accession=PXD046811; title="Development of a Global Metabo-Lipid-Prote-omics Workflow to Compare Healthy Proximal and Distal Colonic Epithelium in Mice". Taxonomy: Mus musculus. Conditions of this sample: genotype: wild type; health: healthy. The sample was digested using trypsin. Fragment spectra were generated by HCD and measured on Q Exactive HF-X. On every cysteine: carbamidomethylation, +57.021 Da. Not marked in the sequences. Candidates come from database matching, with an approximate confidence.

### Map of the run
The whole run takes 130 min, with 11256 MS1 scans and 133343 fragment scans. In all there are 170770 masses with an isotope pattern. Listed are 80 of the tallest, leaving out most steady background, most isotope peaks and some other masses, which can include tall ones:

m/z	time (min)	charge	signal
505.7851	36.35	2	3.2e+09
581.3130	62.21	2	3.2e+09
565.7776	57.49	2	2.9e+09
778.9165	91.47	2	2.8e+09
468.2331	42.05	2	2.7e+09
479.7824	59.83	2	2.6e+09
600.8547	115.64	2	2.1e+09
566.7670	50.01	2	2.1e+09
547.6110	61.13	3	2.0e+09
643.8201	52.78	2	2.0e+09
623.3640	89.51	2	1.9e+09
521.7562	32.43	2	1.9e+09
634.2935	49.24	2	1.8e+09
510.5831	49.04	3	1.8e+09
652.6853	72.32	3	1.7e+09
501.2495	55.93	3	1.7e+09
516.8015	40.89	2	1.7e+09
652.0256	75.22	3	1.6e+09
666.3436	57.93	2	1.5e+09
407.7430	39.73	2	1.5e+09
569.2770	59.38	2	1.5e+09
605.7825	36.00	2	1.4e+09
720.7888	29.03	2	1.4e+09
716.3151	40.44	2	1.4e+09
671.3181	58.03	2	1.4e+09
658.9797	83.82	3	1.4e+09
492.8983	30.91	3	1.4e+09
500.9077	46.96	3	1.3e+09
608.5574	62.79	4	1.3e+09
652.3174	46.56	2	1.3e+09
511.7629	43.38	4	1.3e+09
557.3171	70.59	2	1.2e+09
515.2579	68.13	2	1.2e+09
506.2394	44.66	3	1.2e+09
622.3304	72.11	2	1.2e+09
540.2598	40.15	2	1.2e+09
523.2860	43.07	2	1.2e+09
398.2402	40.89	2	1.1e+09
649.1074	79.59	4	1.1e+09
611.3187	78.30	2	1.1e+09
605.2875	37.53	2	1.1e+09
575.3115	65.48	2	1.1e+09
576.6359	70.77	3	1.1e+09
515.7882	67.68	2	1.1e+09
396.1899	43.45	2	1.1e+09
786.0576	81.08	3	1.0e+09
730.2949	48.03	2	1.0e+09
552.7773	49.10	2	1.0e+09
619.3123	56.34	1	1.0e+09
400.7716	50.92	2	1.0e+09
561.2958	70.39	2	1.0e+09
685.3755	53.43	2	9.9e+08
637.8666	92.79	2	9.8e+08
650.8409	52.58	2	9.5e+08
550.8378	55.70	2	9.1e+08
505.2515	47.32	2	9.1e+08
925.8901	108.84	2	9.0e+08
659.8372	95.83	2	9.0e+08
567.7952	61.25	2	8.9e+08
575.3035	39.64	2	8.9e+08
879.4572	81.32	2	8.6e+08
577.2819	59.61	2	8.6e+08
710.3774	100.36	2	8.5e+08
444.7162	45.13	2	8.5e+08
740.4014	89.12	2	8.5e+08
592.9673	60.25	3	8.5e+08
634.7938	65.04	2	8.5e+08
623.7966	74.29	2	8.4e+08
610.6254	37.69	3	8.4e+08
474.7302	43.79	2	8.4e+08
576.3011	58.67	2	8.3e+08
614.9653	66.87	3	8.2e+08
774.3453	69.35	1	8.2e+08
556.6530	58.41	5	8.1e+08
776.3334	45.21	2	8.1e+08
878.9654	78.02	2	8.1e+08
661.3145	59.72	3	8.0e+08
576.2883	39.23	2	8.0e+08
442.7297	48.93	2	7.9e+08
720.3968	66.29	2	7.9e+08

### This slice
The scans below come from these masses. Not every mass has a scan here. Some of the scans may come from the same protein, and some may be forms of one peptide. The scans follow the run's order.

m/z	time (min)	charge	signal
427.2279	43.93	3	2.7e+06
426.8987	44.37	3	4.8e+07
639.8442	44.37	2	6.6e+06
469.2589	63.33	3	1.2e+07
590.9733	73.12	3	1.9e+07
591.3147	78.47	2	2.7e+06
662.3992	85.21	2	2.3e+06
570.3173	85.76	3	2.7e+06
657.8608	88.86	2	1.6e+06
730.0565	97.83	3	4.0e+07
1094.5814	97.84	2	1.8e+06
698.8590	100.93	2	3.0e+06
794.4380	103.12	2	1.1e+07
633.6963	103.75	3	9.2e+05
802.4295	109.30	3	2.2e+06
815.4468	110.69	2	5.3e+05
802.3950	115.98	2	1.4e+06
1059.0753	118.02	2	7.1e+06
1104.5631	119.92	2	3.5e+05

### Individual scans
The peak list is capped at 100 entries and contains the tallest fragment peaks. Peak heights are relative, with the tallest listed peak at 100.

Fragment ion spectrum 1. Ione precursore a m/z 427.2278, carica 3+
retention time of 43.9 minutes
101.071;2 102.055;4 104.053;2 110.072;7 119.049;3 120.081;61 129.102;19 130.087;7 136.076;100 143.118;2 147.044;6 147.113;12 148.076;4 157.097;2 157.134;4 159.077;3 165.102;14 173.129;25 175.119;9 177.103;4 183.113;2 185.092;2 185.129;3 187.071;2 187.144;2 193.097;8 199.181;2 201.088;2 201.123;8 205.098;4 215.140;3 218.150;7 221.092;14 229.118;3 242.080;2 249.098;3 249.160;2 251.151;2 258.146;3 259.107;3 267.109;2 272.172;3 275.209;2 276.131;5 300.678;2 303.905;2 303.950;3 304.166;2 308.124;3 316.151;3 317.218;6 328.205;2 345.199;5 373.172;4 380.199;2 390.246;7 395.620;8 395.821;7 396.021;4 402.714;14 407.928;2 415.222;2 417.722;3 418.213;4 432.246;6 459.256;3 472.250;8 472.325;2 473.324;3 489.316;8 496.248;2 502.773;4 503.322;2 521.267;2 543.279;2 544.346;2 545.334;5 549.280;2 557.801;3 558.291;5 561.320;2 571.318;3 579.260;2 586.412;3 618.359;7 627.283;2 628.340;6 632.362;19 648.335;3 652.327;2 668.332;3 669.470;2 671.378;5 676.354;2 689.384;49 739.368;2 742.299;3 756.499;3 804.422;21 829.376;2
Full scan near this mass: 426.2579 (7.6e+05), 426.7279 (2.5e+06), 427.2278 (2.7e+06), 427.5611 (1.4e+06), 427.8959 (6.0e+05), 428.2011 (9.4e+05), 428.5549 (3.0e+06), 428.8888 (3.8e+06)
Explained peaks:
175.119 → y1
390.246 → y3
489.316 → y4
618.359 → y5
345.199 → y6²⁺
804.422 → y7
402.714 → y7²⁺
459.256 → y8²⁺
502.773 → y9²⁺
276.131 → b2
300.678 → y5-H2O²⁺
671.378 → y6-H2O
557.801 → y10-H2O²⁺
558.291 → y10-NH3²⁺
259.107 → b2-NH3
316.151 → int SLN[Deamidated]
101.071 → immonium Q
102.055 → immonium E
120.081 → immonium F
Leading candidate: FQSLN[Deamidated]AEVSKR
ID confidence: almost certain
Not ruled out: none close

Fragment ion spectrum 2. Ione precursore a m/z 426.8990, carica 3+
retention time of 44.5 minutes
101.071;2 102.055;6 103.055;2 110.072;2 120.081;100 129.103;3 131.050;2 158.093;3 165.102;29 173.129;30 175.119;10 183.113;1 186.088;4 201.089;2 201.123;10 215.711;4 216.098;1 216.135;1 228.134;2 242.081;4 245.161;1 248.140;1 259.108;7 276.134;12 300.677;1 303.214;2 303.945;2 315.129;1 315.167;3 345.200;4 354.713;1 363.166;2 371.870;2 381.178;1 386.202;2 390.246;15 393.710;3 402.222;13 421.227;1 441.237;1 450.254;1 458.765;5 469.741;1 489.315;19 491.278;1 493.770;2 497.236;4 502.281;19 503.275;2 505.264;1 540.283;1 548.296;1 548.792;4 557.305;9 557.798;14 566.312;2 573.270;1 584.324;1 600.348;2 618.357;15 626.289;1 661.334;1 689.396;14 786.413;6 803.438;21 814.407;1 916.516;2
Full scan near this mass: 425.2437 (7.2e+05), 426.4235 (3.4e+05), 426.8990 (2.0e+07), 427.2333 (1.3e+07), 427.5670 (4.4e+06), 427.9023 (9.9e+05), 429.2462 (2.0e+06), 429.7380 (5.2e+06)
Relative to scan 1, the neutral mass is about 0.99 Da lighter. The peaks in common include that scan's b2, y1, y3, y4, y5 and y6²⁺. Moved by the same mass, divided by the ion's charge: scan 1's y7 to 803.438, y7²⁺ to 402.222, y8²⁺ to 458.765, y9²⁺ to 502.281.
Explained peaks:
175.119 → y1
303.214 → y2
390.246 → y3
489.315 → y4
245.161 → y4²⁺
618.357 → y5
689.396 → y6
345.200 → y6²⁺
803.438 → y7
402.222 → y7²⁺
916.516 → y8
458.765 → y8²⁺
502.281 → y9²⁺
566.312 → y10²⁺
276.134 → b2
363.166 → b3
661.334 → b6
158.093 → y1-NH3
600.348 → y5-H2O
300.677 → y5-H2O²⁺
786.413 → y7-NH3
393.710 → y7-NH3²⁺
450.254 → y8-NH3²⁺
493.770 → y9-NH3²⁺
557.305 → y10-H2O²⁺
557.798 → y10-NH3²⁺
259.108 → b2-NH3
573.270 → b5-NH3
248.140 → a2
421.227 → precursor-NH3³⁺
173.129 → int SL-CO
183.113 → int SL-H2O
186.088 → int NA
201.123 → int SL
216.098 → int QS
216.135 → int SK
228.134 → int LN
315.129 → int NAE
315.167 → int SLN
386.202 → int SLNA
101.071 → immonium Q
102.055 → immonium E
120.081 → immonium F
Leading candidate: FQSLNAEVSKR
ID confidence: almost certain
Not ruled out: none close

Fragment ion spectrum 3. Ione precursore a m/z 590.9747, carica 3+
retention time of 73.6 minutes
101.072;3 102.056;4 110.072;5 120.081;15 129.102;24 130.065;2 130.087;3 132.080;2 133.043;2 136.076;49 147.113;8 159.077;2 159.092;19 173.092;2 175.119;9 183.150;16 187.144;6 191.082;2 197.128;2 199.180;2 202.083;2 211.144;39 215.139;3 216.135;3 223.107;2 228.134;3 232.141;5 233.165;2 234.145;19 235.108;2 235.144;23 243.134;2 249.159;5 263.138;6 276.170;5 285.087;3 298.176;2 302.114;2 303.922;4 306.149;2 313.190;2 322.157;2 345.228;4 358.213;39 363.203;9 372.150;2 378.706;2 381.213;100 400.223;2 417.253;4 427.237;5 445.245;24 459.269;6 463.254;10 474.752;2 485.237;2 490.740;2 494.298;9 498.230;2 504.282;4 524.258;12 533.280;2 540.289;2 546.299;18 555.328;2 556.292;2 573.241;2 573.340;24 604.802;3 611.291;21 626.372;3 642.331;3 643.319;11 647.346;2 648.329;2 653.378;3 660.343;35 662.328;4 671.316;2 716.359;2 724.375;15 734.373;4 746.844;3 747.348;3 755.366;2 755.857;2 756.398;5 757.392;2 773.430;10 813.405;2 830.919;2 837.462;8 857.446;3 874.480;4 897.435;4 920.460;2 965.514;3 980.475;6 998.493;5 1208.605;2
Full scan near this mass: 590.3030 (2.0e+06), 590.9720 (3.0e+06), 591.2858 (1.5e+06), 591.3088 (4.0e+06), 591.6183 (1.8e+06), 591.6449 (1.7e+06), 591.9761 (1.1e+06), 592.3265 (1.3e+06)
Explained peaks:
175.119 → y1
232.141 → y2
345.228 → y3
459.269 → y4
546.299 → y5
660.343 → y6
773.430 → y7
874.480 → y8
276.170 → b2
647.346 → b5
734.373 → b6
897.435 → b7
998.493 → b8
556.292 → b9²⁺
642.331 → y6-H2O
643.319 → y6-NH3
322.157 → y6-NH3²⁺
756.398 → y7-NH3
378.706 → y7-NH3²⁺
857.446 → y8-NH3
716.359 → b6-H2O
980.475 → b8-H2O
490.740 → b8-H2O²⁺
1208.605 → b10-NH3
604.802 → b10-NH3²⁺
102.056 → immonium E
120.081 → immonium F
136.076 → immonium Y
Leading candidate: FKIEESYTLNSNLGR
ID confidence: almost certain
Not ruled out: none close

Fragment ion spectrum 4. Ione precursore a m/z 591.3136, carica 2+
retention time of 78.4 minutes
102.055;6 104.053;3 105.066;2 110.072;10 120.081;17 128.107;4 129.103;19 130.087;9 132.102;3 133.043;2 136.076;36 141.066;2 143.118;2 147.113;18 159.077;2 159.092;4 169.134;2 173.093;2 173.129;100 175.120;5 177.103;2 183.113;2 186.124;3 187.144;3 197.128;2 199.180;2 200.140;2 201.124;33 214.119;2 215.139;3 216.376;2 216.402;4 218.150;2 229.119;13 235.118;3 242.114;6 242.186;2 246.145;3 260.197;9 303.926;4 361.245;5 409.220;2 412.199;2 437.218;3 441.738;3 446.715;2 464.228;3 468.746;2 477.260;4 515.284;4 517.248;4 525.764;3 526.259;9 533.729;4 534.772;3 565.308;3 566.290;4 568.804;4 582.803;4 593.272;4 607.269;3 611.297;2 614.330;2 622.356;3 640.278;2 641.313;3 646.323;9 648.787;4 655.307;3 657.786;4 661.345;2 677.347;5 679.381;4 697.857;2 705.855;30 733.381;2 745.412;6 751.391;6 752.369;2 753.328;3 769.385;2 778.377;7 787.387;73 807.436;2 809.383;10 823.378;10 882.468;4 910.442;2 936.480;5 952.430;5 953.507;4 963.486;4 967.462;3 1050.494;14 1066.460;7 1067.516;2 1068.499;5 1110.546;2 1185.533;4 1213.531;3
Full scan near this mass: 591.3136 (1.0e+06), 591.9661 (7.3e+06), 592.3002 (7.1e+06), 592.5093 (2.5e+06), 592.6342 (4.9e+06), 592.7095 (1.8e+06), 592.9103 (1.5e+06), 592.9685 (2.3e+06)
Explained peaks:
132.102 → y1
246.145 → y2
745.412 → y6
882.468 → y7
441.738 → y7²⁺
953.507 → y8
477.260 → y8²⁺
229.119 → b2
437.218 → b4
565.308 → b5
807.436 → b7
936.480 → b8
468.746 → b8²⁺
525.764 → b9²⁺
517.248 → b9-NH3²⁺
201.124 → a2
409.220 → a4
582.803 → precursor-NH3²⁺
102.055 → immonium E
110.072 → immonium H
Leading candidate: DLAHKLEENL
ID confidence: almost certain
Not ruled out: none close
Probably co-isolated: SIYGSRFPDENFTLK [z=3] - y1 147.113, y2 260.197, y3 361.245, y5 622.356, y8 963.486, y9 1110.546

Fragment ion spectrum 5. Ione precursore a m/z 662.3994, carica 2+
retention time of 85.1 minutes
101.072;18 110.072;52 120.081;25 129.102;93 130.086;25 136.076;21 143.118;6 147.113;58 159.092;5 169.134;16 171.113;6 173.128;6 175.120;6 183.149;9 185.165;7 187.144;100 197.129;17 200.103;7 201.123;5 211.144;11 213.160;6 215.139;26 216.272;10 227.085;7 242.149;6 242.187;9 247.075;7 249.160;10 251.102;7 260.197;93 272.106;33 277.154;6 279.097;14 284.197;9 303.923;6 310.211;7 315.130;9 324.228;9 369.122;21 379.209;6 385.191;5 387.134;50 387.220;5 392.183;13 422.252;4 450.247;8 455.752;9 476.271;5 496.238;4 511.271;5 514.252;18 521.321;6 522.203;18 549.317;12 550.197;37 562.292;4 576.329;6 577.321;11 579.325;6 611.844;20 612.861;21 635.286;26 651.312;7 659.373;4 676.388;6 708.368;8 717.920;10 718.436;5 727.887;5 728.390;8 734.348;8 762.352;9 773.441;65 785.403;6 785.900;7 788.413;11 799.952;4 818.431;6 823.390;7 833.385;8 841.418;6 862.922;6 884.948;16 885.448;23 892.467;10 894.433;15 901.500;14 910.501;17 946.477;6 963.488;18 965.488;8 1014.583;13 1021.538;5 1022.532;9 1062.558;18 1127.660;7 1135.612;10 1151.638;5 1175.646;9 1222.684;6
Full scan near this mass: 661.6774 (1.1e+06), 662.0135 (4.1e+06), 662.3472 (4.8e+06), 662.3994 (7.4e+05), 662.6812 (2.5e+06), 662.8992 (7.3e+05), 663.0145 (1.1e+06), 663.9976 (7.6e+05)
Explained peaks:
147.113 → y1
659.373 → y6
788.413 → y7
901.500 → y8
1014.583 → y9
1127.660 → y10
612.861 → y11²⁺
197.129 → b2
310.211 → b3
129.102 → y1-H2O
130.086 → y1-NH3
169.134 → a2
101.072 → immonium Q
Leading candidate: VPLLLEEQGVVK
ID confidence: highly likely
Not ruled out: none close
Probably co-isolated: TIAQDYGVLKADEGISFR [z=3] - y1 175.120, b2 215.139, y5 579.325, y6 708.368, y7 823.390, y8 894.433, y9 1022.532, y10 1135.612

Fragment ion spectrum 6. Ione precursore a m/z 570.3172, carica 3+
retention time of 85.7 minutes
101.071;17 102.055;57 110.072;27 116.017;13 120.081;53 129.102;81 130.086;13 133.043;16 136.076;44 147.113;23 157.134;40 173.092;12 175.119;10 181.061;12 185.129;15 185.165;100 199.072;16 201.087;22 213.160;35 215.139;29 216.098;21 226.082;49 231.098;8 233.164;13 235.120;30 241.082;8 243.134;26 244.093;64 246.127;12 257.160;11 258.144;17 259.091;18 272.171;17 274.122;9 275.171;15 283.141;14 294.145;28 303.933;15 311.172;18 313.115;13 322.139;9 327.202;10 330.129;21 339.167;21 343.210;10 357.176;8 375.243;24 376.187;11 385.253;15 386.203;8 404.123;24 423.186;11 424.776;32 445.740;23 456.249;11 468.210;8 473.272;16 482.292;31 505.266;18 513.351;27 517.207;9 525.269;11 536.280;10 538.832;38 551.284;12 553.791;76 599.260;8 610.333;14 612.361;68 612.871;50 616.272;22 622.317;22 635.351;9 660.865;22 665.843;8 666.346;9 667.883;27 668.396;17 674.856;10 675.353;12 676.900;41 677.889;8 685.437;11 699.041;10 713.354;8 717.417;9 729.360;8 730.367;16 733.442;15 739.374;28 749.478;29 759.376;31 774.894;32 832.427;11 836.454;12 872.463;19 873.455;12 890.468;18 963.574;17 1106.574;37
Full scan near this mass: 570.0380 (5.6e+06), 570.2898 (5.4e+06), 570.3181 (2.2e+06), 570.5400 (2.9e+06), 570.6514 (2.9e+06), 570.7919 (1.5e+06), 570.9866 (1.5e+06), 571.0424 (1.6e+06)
Explained peaks:
175.119 → y1
272.171 → y2
385.253 → y3
513.351 → y4
749.478 → y6
375.243 → y6²⁺
424.776 → y7²⁺
963.574 → y8
482.292 → y8²⁺
538.832 → y9²⁺
612.361 → y10²⁺
244.093 → b2
357.176 → b3
667.883 → y11-H2O²⁺
226.082 → b2-H2O
339.167 → b3-H2O
468.210 → b4-H2O
102.055 → a1
216.098 → a2
376.187 → int FID
110.072 → immonium H
120.081 → immonium F
Leading candidate: ENLEFIDVHVKLPR
ID confidence: almost certain
Not ruled out: none close
Probably co-isolated: LVNECLAEELPHIHAFEQK [z=4] - y1 147.113, b2 213.160, y2 275.171, b3 327.202, b4 456.249, y4 551.284, b5 616.272, y5 622.317, b6 729.360, y6 759.376, y7 872.463, y9 1106.574

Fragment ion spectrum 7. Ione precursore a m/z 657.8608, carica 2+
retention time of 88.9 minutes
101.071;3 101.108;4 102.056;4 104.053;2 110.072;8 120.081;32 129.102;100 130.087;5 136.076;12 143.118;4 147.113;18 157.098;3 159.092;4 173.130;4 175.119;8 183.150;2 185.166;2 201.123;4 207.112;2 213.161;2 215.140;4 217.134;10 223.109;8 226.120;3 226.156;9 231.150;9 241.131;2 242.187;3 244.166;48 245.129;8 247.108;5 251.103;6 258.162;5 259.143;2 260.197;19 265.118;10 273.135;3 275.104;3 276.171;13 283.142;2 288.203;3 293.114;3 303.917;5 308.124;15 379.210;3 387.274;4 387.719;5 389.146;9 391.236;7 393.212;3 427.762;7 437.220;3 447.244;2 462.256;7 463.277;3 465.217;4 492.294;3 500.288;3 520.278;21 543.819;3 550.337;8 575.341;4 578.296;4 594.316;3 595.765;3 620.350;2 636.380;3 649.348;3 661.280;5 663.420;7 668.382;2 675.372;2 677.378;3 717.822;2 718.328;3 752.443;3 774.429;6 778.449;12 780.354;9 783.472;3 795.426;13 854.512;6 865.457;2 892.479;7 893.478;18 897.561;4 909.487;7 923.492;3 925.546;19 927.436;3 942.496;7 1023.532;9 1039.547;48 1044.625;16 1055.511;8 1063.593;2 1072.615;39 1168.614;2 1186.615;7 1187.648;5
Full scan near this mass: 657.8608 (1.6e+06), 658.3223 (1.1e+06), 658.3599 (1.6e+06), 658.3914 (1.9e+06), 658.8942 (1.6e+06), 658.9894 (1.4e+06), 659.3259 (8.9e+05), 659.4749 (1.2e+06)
Explained peaks:
147.113 → y1
260.197 → y2
462.256 → y4
575.341 → y5
795.426 → y7
942.496 → y8
1039.547 → y9
520.278 → y9²⁺
1186.615 → y10
276.171 → b2
1055.511 → b9
1168.614 → b10
129.102 → y1-H2O
130.087 → y1-NH3
242.187 → y2-H2O
258.162 → b2-H2O
259.143 → b2-NH3
101.108 → a1
649.348 → precursor-NH3²⁺
465.217 → int PFGY
578.296 → int PFGYI
120.081 → immonium F
136.076 → immonium Y
Leading candidate: KFPFGYISDLK
ID confidence: almost certain
Not ruled out: none close
Probably co-isolated: EYNMDLYVLR [z=2] - y1 175.119, y2 288.203, b2 293.114, y3 387.274, y4 550.337, y5 663.420, y6 778.449, y7 909.487, y8 1023.532

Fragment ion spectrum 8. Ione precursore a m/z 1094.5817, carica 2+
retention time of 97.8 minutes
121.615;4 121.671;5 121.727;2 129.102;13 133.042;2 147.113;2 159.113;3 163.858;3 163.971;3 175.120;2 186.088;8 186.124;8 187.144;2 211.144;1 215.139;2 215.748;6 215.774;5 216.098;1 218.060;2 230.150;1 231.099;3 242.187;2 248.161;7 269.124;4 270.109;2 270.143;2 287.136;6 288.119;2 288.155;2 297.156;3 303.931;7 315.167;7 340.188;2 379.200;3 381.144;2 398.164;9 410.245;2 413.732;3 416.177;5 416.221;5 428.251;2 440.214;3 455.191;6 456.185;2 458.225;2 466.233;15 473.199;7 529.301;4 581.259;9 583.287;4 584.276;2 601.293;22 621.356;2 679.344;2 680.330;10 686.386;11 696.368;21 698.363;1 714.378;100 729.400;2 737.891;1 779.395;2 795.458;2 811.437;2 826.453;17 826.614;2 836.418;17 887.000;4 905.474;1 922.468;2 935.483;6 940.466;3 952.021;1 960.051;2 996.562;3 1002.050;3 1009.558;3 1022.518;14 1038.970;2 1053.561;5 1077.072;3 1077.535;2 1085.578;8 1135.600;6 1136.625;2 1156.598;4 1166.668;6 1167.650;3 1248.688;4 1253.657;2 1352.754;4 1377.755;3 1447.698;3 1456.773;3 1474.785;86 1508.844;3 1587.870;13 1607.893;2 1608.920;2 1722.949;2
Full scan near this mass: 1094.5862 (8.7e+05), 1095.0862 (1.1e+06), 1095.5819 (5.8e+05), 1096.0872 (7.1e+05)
Explained peaks:
147.113 → y1
248.161 → y2
379.200 → y3
466.233 → y4
581.259 → y5
680.330 → y6
779.395 → y7
836.418 → y8
935.483 → y9
1022.518 → y10
1135.600 → y11
1248.688 → y12
1474.785 → y14
737.891 → y14²⁺
1587.870 → y15
887.000 → y17²⁺
1002.050 → y19²⁺
186.088 → b2
287.136 → b3
416.177 → b4
473.199 → b5
601.293 → b6
714.378 → b7
811.437 → b8
940.466 → b9
1053.561 → b10
1253.657 → b12
1352.754 → b13
1508.844 → b15
1607.893 → b16
1722.949 → b17
905.474 → b18²⁺
129.102 → y1-H2O
230.150 → y2-H2O
1456.773 → y14-H2O
269.124 → b3-H2O
270.109 → b3-NH3
398.164 → b4-H2O
455.191 → b5-H2O
583.287 → b6-H2O
584.276 → b6-NH3
696.368 → b7-H2O
922.468 → b9-H2O
795.458 → b16-H2O²⁺
686.386 → a7
1085.578 → precursor-H2O²⁺
186.124 → int GK
211.144 → int IP
231.099 → int TE
242.187 → int KI
288.119 → int TEG
297.156 → int EGK-H2O
315.167 → int EGK
340.188 → int IPE
428.251 → int EGKI
Leading candidate: GQTEGKIPELLSVGVVDSMTK
ID confidence: almost certain
Not ruled out: none close

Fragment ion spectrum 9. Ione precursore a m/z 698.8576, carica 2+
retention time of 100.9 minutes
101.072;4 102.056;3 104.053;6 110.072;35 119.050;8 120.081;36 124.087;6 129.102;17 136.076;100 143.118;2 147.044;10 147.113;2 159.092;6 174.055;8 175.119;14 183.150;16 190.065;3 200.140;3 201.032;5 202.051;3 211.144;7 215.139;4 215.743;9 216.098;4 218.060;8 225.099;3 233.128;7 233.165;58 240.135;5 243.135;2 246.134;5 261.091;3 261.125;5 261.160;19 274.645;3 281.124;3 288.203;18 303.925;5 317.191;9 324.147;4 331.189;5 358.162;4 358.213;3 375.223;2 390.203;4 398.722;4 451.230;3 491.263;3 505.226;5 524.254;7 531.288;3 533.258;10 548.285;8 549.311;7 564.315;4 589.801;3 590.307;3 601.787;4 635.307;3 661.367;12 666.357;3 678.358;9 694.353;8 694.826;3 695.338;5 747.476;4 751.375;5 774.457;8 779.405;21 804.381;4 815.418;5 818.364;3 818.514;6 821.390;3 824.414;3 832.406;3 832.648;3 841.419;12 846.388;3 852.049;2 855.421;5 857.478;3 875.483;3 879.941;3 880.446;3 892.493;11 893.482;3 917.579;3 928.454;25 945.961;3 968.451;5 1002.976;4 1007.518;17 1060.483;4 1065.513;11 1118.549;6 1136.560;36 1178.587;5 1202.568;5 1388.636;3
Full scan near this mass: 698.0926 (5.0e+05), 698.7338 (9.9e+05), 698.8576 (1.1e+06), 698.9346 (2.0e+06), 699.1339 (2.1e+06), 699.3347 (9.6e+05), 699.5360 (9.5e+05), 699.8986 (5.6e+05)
Explained peaks:
175.119 → y1
288.203 → y2
549.311 → y4
678.358 → y5
779.405 → y6
892.493 → y7
1007.518 → y8
1136.560 → y9
261.160 → b2
390.203 → b3
505.226 → b4
1118.549 → y9-H2O
233.165 → a2
358.162 → int IED
102.056 → immonium E
120.081 → immonium F
Leading candidate: FIEDLTENFLR
ID confidence: almost certain
Not ruled out: none close

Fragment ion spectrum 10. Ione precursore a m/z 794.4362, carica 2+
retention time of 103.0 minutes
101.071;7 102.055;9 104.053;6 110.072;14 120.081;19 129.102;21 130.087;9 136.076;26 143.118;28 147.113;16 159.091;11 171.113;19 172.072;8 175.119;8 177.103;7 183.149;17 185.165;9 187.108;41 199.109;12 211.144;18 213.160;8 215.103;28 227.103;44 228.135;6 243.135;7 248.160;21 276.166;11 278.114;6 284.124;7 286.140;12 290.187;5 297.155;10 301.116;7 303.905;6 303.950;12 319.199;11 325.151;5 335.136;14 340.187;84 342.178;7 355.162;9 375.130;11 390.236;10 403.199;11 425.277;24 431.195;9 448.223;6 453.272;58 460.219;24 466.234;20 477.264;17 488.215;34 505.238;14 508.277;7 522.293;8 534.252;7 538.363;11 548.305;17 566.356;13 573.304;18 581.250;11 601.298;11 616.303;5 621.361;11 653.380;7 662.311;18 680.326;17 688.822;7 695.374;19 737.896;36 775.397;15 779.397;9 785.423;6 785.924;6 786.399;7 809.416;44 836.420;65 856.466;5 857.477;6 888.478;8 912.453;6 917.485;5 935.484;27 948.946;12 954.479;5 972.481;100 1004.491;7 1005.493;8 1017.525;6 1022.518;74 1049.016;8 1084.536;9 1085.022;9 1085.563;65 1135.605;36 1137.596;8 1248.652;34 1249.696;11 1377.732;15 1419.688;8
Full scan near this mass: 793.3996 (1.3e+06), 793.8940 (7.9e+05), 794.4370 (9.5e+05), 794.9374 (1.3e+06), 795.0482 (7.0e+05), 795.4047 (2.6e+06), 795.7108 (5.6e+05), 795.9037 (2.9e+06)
Relative to scan 8, the neutral mass is about 600.29 Da lighter. Recurring here: scan 8's y4, y6, y7, y8, y9, y10, y11 and y14²⁺. Moved by the same mass: scan 8's b8 to 211.144 (b2 here), b10 to 453.272 (b4 here).
Explained peaks:
147.113 → y1
248.160 → y2
466.234 → y4
680.326 → y6
779.397 → y7
836.420 → y8
935.484 → y9
1022.518 → y10
1135.605 → y11
1377.732 → y13
737.896 → y14²⁺
211.144 → b2
340.187 → b3
453.272 → b4
566.356 → b5
129.102 → y1-H2O
130.087 → y1-NH3
448.223 → y4-H2O
917.485 → y9-H2O
1005.493 → y10-NH3
183.149 → a2
425.277 → a4
538.363 → a5
785.924 → precursor-NH3²⁺
102.055 → immonium E
104.053 → immonium M
Leading candidate: IPELLSVGVVDSMTK
ID confidence: almost certain
Not ruled out: none close

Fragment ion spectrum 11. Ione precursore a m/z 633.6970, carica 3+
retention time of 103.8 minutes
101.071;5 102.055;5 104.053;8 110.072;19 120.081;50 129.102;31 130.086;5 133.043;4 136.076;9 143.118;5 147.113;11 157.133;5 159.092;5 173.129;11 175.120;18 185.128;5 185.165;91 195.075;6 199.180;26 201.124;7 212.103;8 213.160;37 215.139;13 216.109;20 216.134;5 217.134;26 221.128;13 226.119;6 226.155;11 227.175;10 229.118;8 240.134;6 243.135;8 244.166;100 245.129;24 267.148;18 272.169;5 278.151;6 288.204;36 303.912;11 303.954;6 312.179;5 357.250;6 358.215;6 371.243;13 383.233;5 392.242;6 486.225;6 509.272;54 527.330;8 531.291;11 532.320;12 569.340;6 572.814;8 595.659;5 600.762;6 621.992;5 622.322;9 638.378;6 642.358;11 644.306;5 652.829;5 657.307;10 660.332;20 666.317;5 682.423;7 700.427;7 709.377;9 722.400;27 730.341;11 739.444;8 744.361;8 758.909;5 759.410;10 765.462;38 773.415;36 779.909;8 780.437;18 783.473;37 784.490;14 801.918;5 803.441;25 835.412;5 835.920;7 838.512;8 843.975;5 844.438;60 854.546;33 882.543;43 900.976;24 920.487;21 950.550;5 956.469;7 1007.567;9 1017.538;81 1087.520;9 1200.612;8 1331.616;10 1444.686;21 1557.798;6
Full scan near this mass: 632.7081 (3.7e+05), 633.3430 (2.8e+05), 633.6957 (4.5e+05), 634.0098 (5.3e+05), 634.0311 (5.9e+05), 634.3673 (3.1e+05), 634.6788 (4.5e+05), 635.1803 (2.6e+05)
Explained peaks:
175.120 → y1
288.204 → y2
531.291 → y4
660.332 → y5
773.415 → y6
920.487 → y7
1017.538 → y8
509.272 → y8²⁺
569.340 → b5
682.423 → b6
783.473 → b7
392.242 → b7²⁺
882.543 → b8
765.462 → b7-H2O
383.233 → b7-H2O²⁺
371.243 → a3
854.546 → a8
358.215 → int PFL
730.341 → int PFLEQD
101.071 → immonium Q
102.055 → immonium E
120.081 → immonium F
Leading candidate: IREIGLTVPFLEQDLR
ID confidence: almost certain
Not ruled out: none close

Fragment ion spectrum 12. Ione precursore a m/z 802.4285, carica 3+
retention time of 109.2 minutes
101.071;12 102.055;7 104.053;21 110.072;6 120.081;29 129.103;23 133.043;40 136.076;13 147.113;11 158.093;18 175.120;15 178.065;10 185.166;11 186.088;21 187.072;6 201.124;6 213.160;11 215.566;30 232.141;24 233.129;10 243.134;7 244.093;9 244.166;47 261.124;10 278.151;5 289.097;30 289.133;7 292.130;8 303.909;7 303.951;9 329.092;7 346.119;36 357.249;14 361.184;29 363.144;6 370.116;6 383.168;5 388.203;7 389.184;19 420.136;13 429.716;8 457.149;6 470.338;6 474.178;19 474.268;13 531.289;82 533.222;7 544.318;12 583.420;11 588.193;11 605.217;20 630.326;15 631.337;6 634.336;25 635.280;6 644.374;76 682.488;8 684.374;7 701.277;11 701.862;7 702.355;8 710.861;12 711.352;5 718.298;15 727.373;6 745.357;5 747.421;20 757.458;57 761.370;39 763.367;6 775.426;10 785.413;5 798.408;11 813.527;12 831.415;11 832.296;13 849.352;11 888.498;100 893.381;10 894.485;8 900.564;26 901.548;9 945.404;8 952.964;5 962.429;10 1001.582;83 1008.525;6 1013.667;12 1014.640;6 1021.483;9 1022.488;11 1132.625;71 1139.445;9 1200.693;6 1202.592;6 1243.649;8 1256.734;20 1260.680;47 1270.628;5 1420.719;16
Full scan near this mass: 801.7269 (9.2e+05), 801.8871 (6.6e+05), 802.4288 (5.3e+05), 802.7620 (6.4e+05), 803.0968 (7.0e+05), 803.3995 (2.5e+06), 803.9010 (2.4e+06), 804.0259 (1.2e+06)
Explained peaks:
147.113 → y1
244.166 → y2
357.249 → y3
470.338 → y4
583.420 → y5
682.488 → y6
813.527 → y7
900.564 → y8
1256.734 → y12
289.133 → b2
388.203 → b3
630.326 → b5
761.370 → b6
429.716 → b7²⁺
1021.483 → b8
129.103 → y1-H2O
133.043 → a1
244.093 → int GGE
389.184 → int PYQ
101.071 → immonium Q
102.055 → immonium E
104.053 → immonium M
136.076 → immonium Y
1022.488 → b8+i
Leading candidate: CKVLEMPYQGGELSMVILLPK
ID confidence: almost certain
Not ruled out: none close

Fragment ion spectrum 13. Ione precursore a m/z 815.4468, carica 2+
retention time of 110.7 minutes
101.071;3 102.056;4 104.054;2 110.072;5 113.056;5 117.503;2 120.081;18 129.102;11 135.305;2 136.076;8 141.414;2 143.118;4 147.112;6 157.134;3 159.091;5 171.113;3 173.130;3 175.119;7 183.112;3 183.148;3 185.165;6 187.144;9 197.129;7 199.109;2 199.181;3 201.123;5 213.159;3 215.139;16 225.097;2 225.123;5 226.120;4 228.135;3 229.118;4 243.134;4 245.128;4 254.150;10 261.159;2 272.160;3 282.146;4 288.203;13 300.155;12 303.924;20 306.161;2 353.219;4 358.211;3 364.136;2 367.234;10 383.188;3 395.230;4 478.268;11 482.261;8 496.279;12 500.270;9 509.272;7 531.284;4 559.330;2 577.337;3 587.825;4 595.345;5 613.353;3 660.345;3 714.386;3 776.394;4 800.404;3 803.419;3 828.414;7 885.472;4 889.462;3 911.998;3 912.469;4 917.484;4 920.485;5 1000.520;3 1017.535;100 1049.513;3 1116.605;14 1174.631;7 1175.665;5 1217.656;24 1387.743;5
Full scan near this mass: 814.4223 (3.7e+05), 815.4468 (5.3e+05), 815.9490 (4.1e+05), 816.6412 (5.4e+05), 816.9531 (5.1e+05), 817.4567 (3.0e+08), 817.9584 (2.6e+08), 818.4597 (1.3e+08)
Against scan 11, this peptide measures about 269.19 Da lighter. The peaks in common include that scan's y1, y2, y4, y7, y8 and y8²⁺. Moved by the same mass: that scan's b5 to 300.155 (b3 here), b8 to 613.353 (b6 here).
Explained peaks:
175.119 → y1
288.203 → y2
531.284 → y4
920.485 → y7
1017.535 → y8
509.272 → y8²⁺
1116.605 → y9
1217.656 → y10
243.134 → b2
300.155 → b3
613.353 → b6
1000.520 → y8-NH3
500.270 → y8-H2O²⁺
225.123 → b2-H2O
282.146 → b3-H2O
395.230 → b4-H2O
496.279 → b5-H2O
595.345 → b6-H2O
102.056 → a1
215.139 → a2
272.160 → a3
143.118 → int IG-CO
171.113 → int IG
173.130 → int TV-CO
183.112 → int TV-H2O
197.129 → int VP
201.123 → int TV
229.118 → int DL
245.128 → int PF
261.159 → int FL
358.211 → int PFL
101.071 → immonium Q
120.081 → immonium F
Leading candidate: EIGLTVPFLEQDLR
ID confidence: almost certain
Not ruled out: none close

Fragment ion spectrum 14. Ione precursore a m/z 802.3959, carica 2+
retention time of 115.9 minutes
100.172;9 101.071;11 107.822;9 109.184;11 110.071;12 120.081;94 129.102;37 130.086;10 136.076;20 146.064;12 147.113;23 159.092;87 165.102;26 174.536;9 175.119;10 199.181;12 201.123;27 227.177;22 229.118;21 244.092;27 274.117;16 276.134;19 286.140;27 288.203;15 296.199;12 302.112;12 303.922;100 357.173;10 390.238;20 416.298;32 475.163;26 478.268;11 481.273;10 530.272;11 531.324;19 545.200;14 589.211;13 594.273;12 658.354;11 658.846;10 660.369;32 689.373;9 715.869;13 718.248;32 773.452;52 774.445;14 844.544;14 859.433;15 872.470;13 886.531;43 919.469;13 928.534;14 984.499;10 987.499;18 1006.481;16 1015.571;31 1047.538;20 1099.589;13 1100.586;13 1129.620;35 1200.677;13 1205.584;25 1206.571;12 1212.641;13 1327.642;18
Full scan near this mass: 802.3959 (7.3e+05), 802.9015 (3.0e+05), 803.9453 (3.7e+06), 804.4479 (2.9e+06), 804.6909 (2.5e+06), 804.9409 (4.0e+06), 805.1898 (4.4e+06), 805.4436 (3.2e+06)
Explained peaks:
147.113 → y1
416.298 → y3
531.324 → y4
660.369 → y5
773.452 → y6
886.531 → y7
1015.571 → y8
1129.620 → y9
658.354 → y10²⁺
715.869 → y11²⁺
475.163 → b3
589.211 → b4
718.248 → b5
129.102 → y1-H2O
130.086 → y1-NH3
146.064 → a1
545.200 → int DWNE
159.092 → immonium W
Leading candidate: [Acetyl]-MDWNEILEDIRK
ID confidence: almost certain
Not ruled out: none close

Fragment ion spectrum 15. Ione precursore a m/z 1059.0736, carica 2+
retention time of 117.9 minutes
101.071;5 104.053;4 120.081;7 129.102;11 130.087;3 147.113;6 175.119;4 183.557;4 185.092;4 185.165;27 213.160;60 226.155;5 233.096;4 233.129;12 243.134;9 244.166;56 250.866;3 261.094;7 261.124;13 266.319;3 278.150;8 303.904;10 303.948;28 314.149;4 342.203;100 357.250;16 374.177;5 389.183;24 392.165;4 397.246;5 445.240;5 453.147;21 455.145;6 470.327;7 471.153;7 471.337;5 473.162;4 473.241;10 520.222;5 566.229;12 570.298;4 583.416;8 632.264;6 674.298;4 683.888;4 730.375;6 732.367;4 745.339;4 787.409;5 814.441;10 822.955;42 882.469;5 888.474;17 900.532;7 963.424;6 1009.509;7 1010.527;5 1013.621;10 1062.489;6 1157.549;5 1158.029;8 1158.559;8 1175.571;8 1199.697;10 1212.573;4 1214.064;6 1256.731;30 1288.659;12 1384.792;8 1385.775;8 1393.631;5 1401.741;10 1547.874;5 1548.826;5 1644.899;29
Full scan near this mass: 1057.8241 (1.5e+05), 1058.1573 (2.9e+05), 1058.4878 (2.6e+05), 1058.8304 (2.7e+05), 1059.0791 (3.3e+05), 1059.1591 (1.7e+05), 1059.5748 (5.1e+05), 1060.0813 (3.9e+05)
Compared with scan 12, the neutral mass is about 288.13 Da lighter. The peaks in common include scan 12's y1, y2, y3, y4, y5 and y12. Shifted by that mass: scan 12's b5 to 342.203 (b3 here), b6 to 473.241 (b4 here).
Explained peaks:
147.113 → y1
244.166 → y2
357.250 → y3
470.327 → y4
583.416 → y5
1199.697 → y11
1256.731 → y12
1384.792 → y13
1547.874 → y14
1644.899 → y15
822.955 → y15²⁺
888.474 → y16²⁺
213.160 → b2
342.203 → b3
473.241 → b4
570.298 → b5
129.102 → y1-H2O
130.087 → y1-NH3
226.155 → y2-H2O
683.888 → y13-H2O²⁺
814.441 → y15-NH3²⁺
185.165 → a2
233.129 → int PY-CO
243.134 → int LE
261.124 → int PY
374.177 → int LEM
389.183 → int PYQ
392.165 → int MPY
520.222 → int MPYQ
632.264 → int PYQGGE
101.071 → immonium Q
104.053 → immonium M
Leading candidate: VLEMPYQGGELSMVILLPK
ID confidence: almost certain
Not ruled out: none close

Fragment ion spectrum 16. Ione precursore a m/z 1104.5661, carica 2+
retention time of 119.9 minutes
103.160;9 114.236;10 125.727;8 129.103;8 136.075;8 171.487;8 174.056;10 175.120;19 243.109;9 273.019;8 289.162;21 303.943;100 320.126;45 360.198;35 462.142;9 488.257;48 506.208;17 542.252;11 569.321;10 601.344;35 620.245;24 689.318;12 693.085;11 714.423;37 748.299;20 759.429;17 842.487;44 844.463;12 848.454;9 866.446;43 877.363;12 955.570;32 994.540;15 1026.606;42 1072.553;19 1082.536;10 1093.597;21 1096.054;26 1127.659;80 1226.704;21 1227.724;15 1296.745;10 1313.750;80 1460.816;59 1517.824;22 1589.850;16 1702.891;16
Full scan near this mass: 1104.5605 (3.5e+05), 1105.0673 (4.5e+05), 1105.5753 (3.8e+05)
Explained peaks: none made
Leading candidate: unassigned

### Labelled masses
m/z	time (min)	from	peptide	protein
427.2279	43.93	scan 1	FQSLN[Deamidated]AEVSKR	Serpinb1a
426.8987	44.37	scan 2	FQSLNAEVSKR	Serpinb1a
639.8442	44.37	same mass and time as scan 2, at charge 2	FQSLNAEVSKR	Serpinb1a
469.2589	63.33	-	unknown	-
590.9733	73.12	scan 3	FKIEESYTLNSNLGR	Serpinb1a
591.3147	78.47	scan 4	DLAHKLEENL	Apol10a
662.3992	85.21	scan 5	VPLLLEEQGVVK	Ctps2
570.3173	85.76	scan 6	ENLEFIDVHVKLPR	Serpinb1a
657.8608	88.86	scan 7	KFPFGYISDLK	Serpinb1a (or a close relative)
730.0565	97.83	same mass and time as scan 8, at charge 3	GQTEGKIPELLSVGVVDSMTK	Serpinb1a
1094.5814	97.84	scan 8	GQTEGKIPELLSVGVVDSMTK	Serpinb1a
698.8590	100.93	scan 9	FIEDLTENFLR	Apol10a
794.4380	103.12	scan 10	IPELLSVGVVDSMTK	Serpinb1a
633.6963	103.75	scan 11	IREIGLTVPFLEQDLR	Apol10a
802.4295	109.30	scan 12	CKVLEMPYQGGELSMVILLPK	Serpinb1a
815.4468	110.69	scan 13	EIGLTVPFLEQDLR	Apol10a
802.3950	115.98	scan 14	[Acetyl]-MDWNEILEDIRK	Apol10a
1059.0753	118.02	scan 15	VLEMPYQGGELSMVILLPK	Serpinb1a
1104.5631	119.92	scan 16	unknown	-

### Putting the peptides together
- Scans 1, 2, 3, 6, 7, 8, 10, 12 and 15: 8 peptides of Leukocyte elastase inhibitor A (Serpinb1a, Q9D154). These scans cover residues 70-80, 138-158, 203-234 and 262-290 of its 379 residues. 1 of the peptides could also come from a close relative.
- Scans 4, 9, 11, 13 and 14: 5 peptides of Apolipoprotein L 10A (Apol10a, Q8CCA5). These scans cover residues 1-12, 21-31, 271-286 and 309-318 of its 318 residues.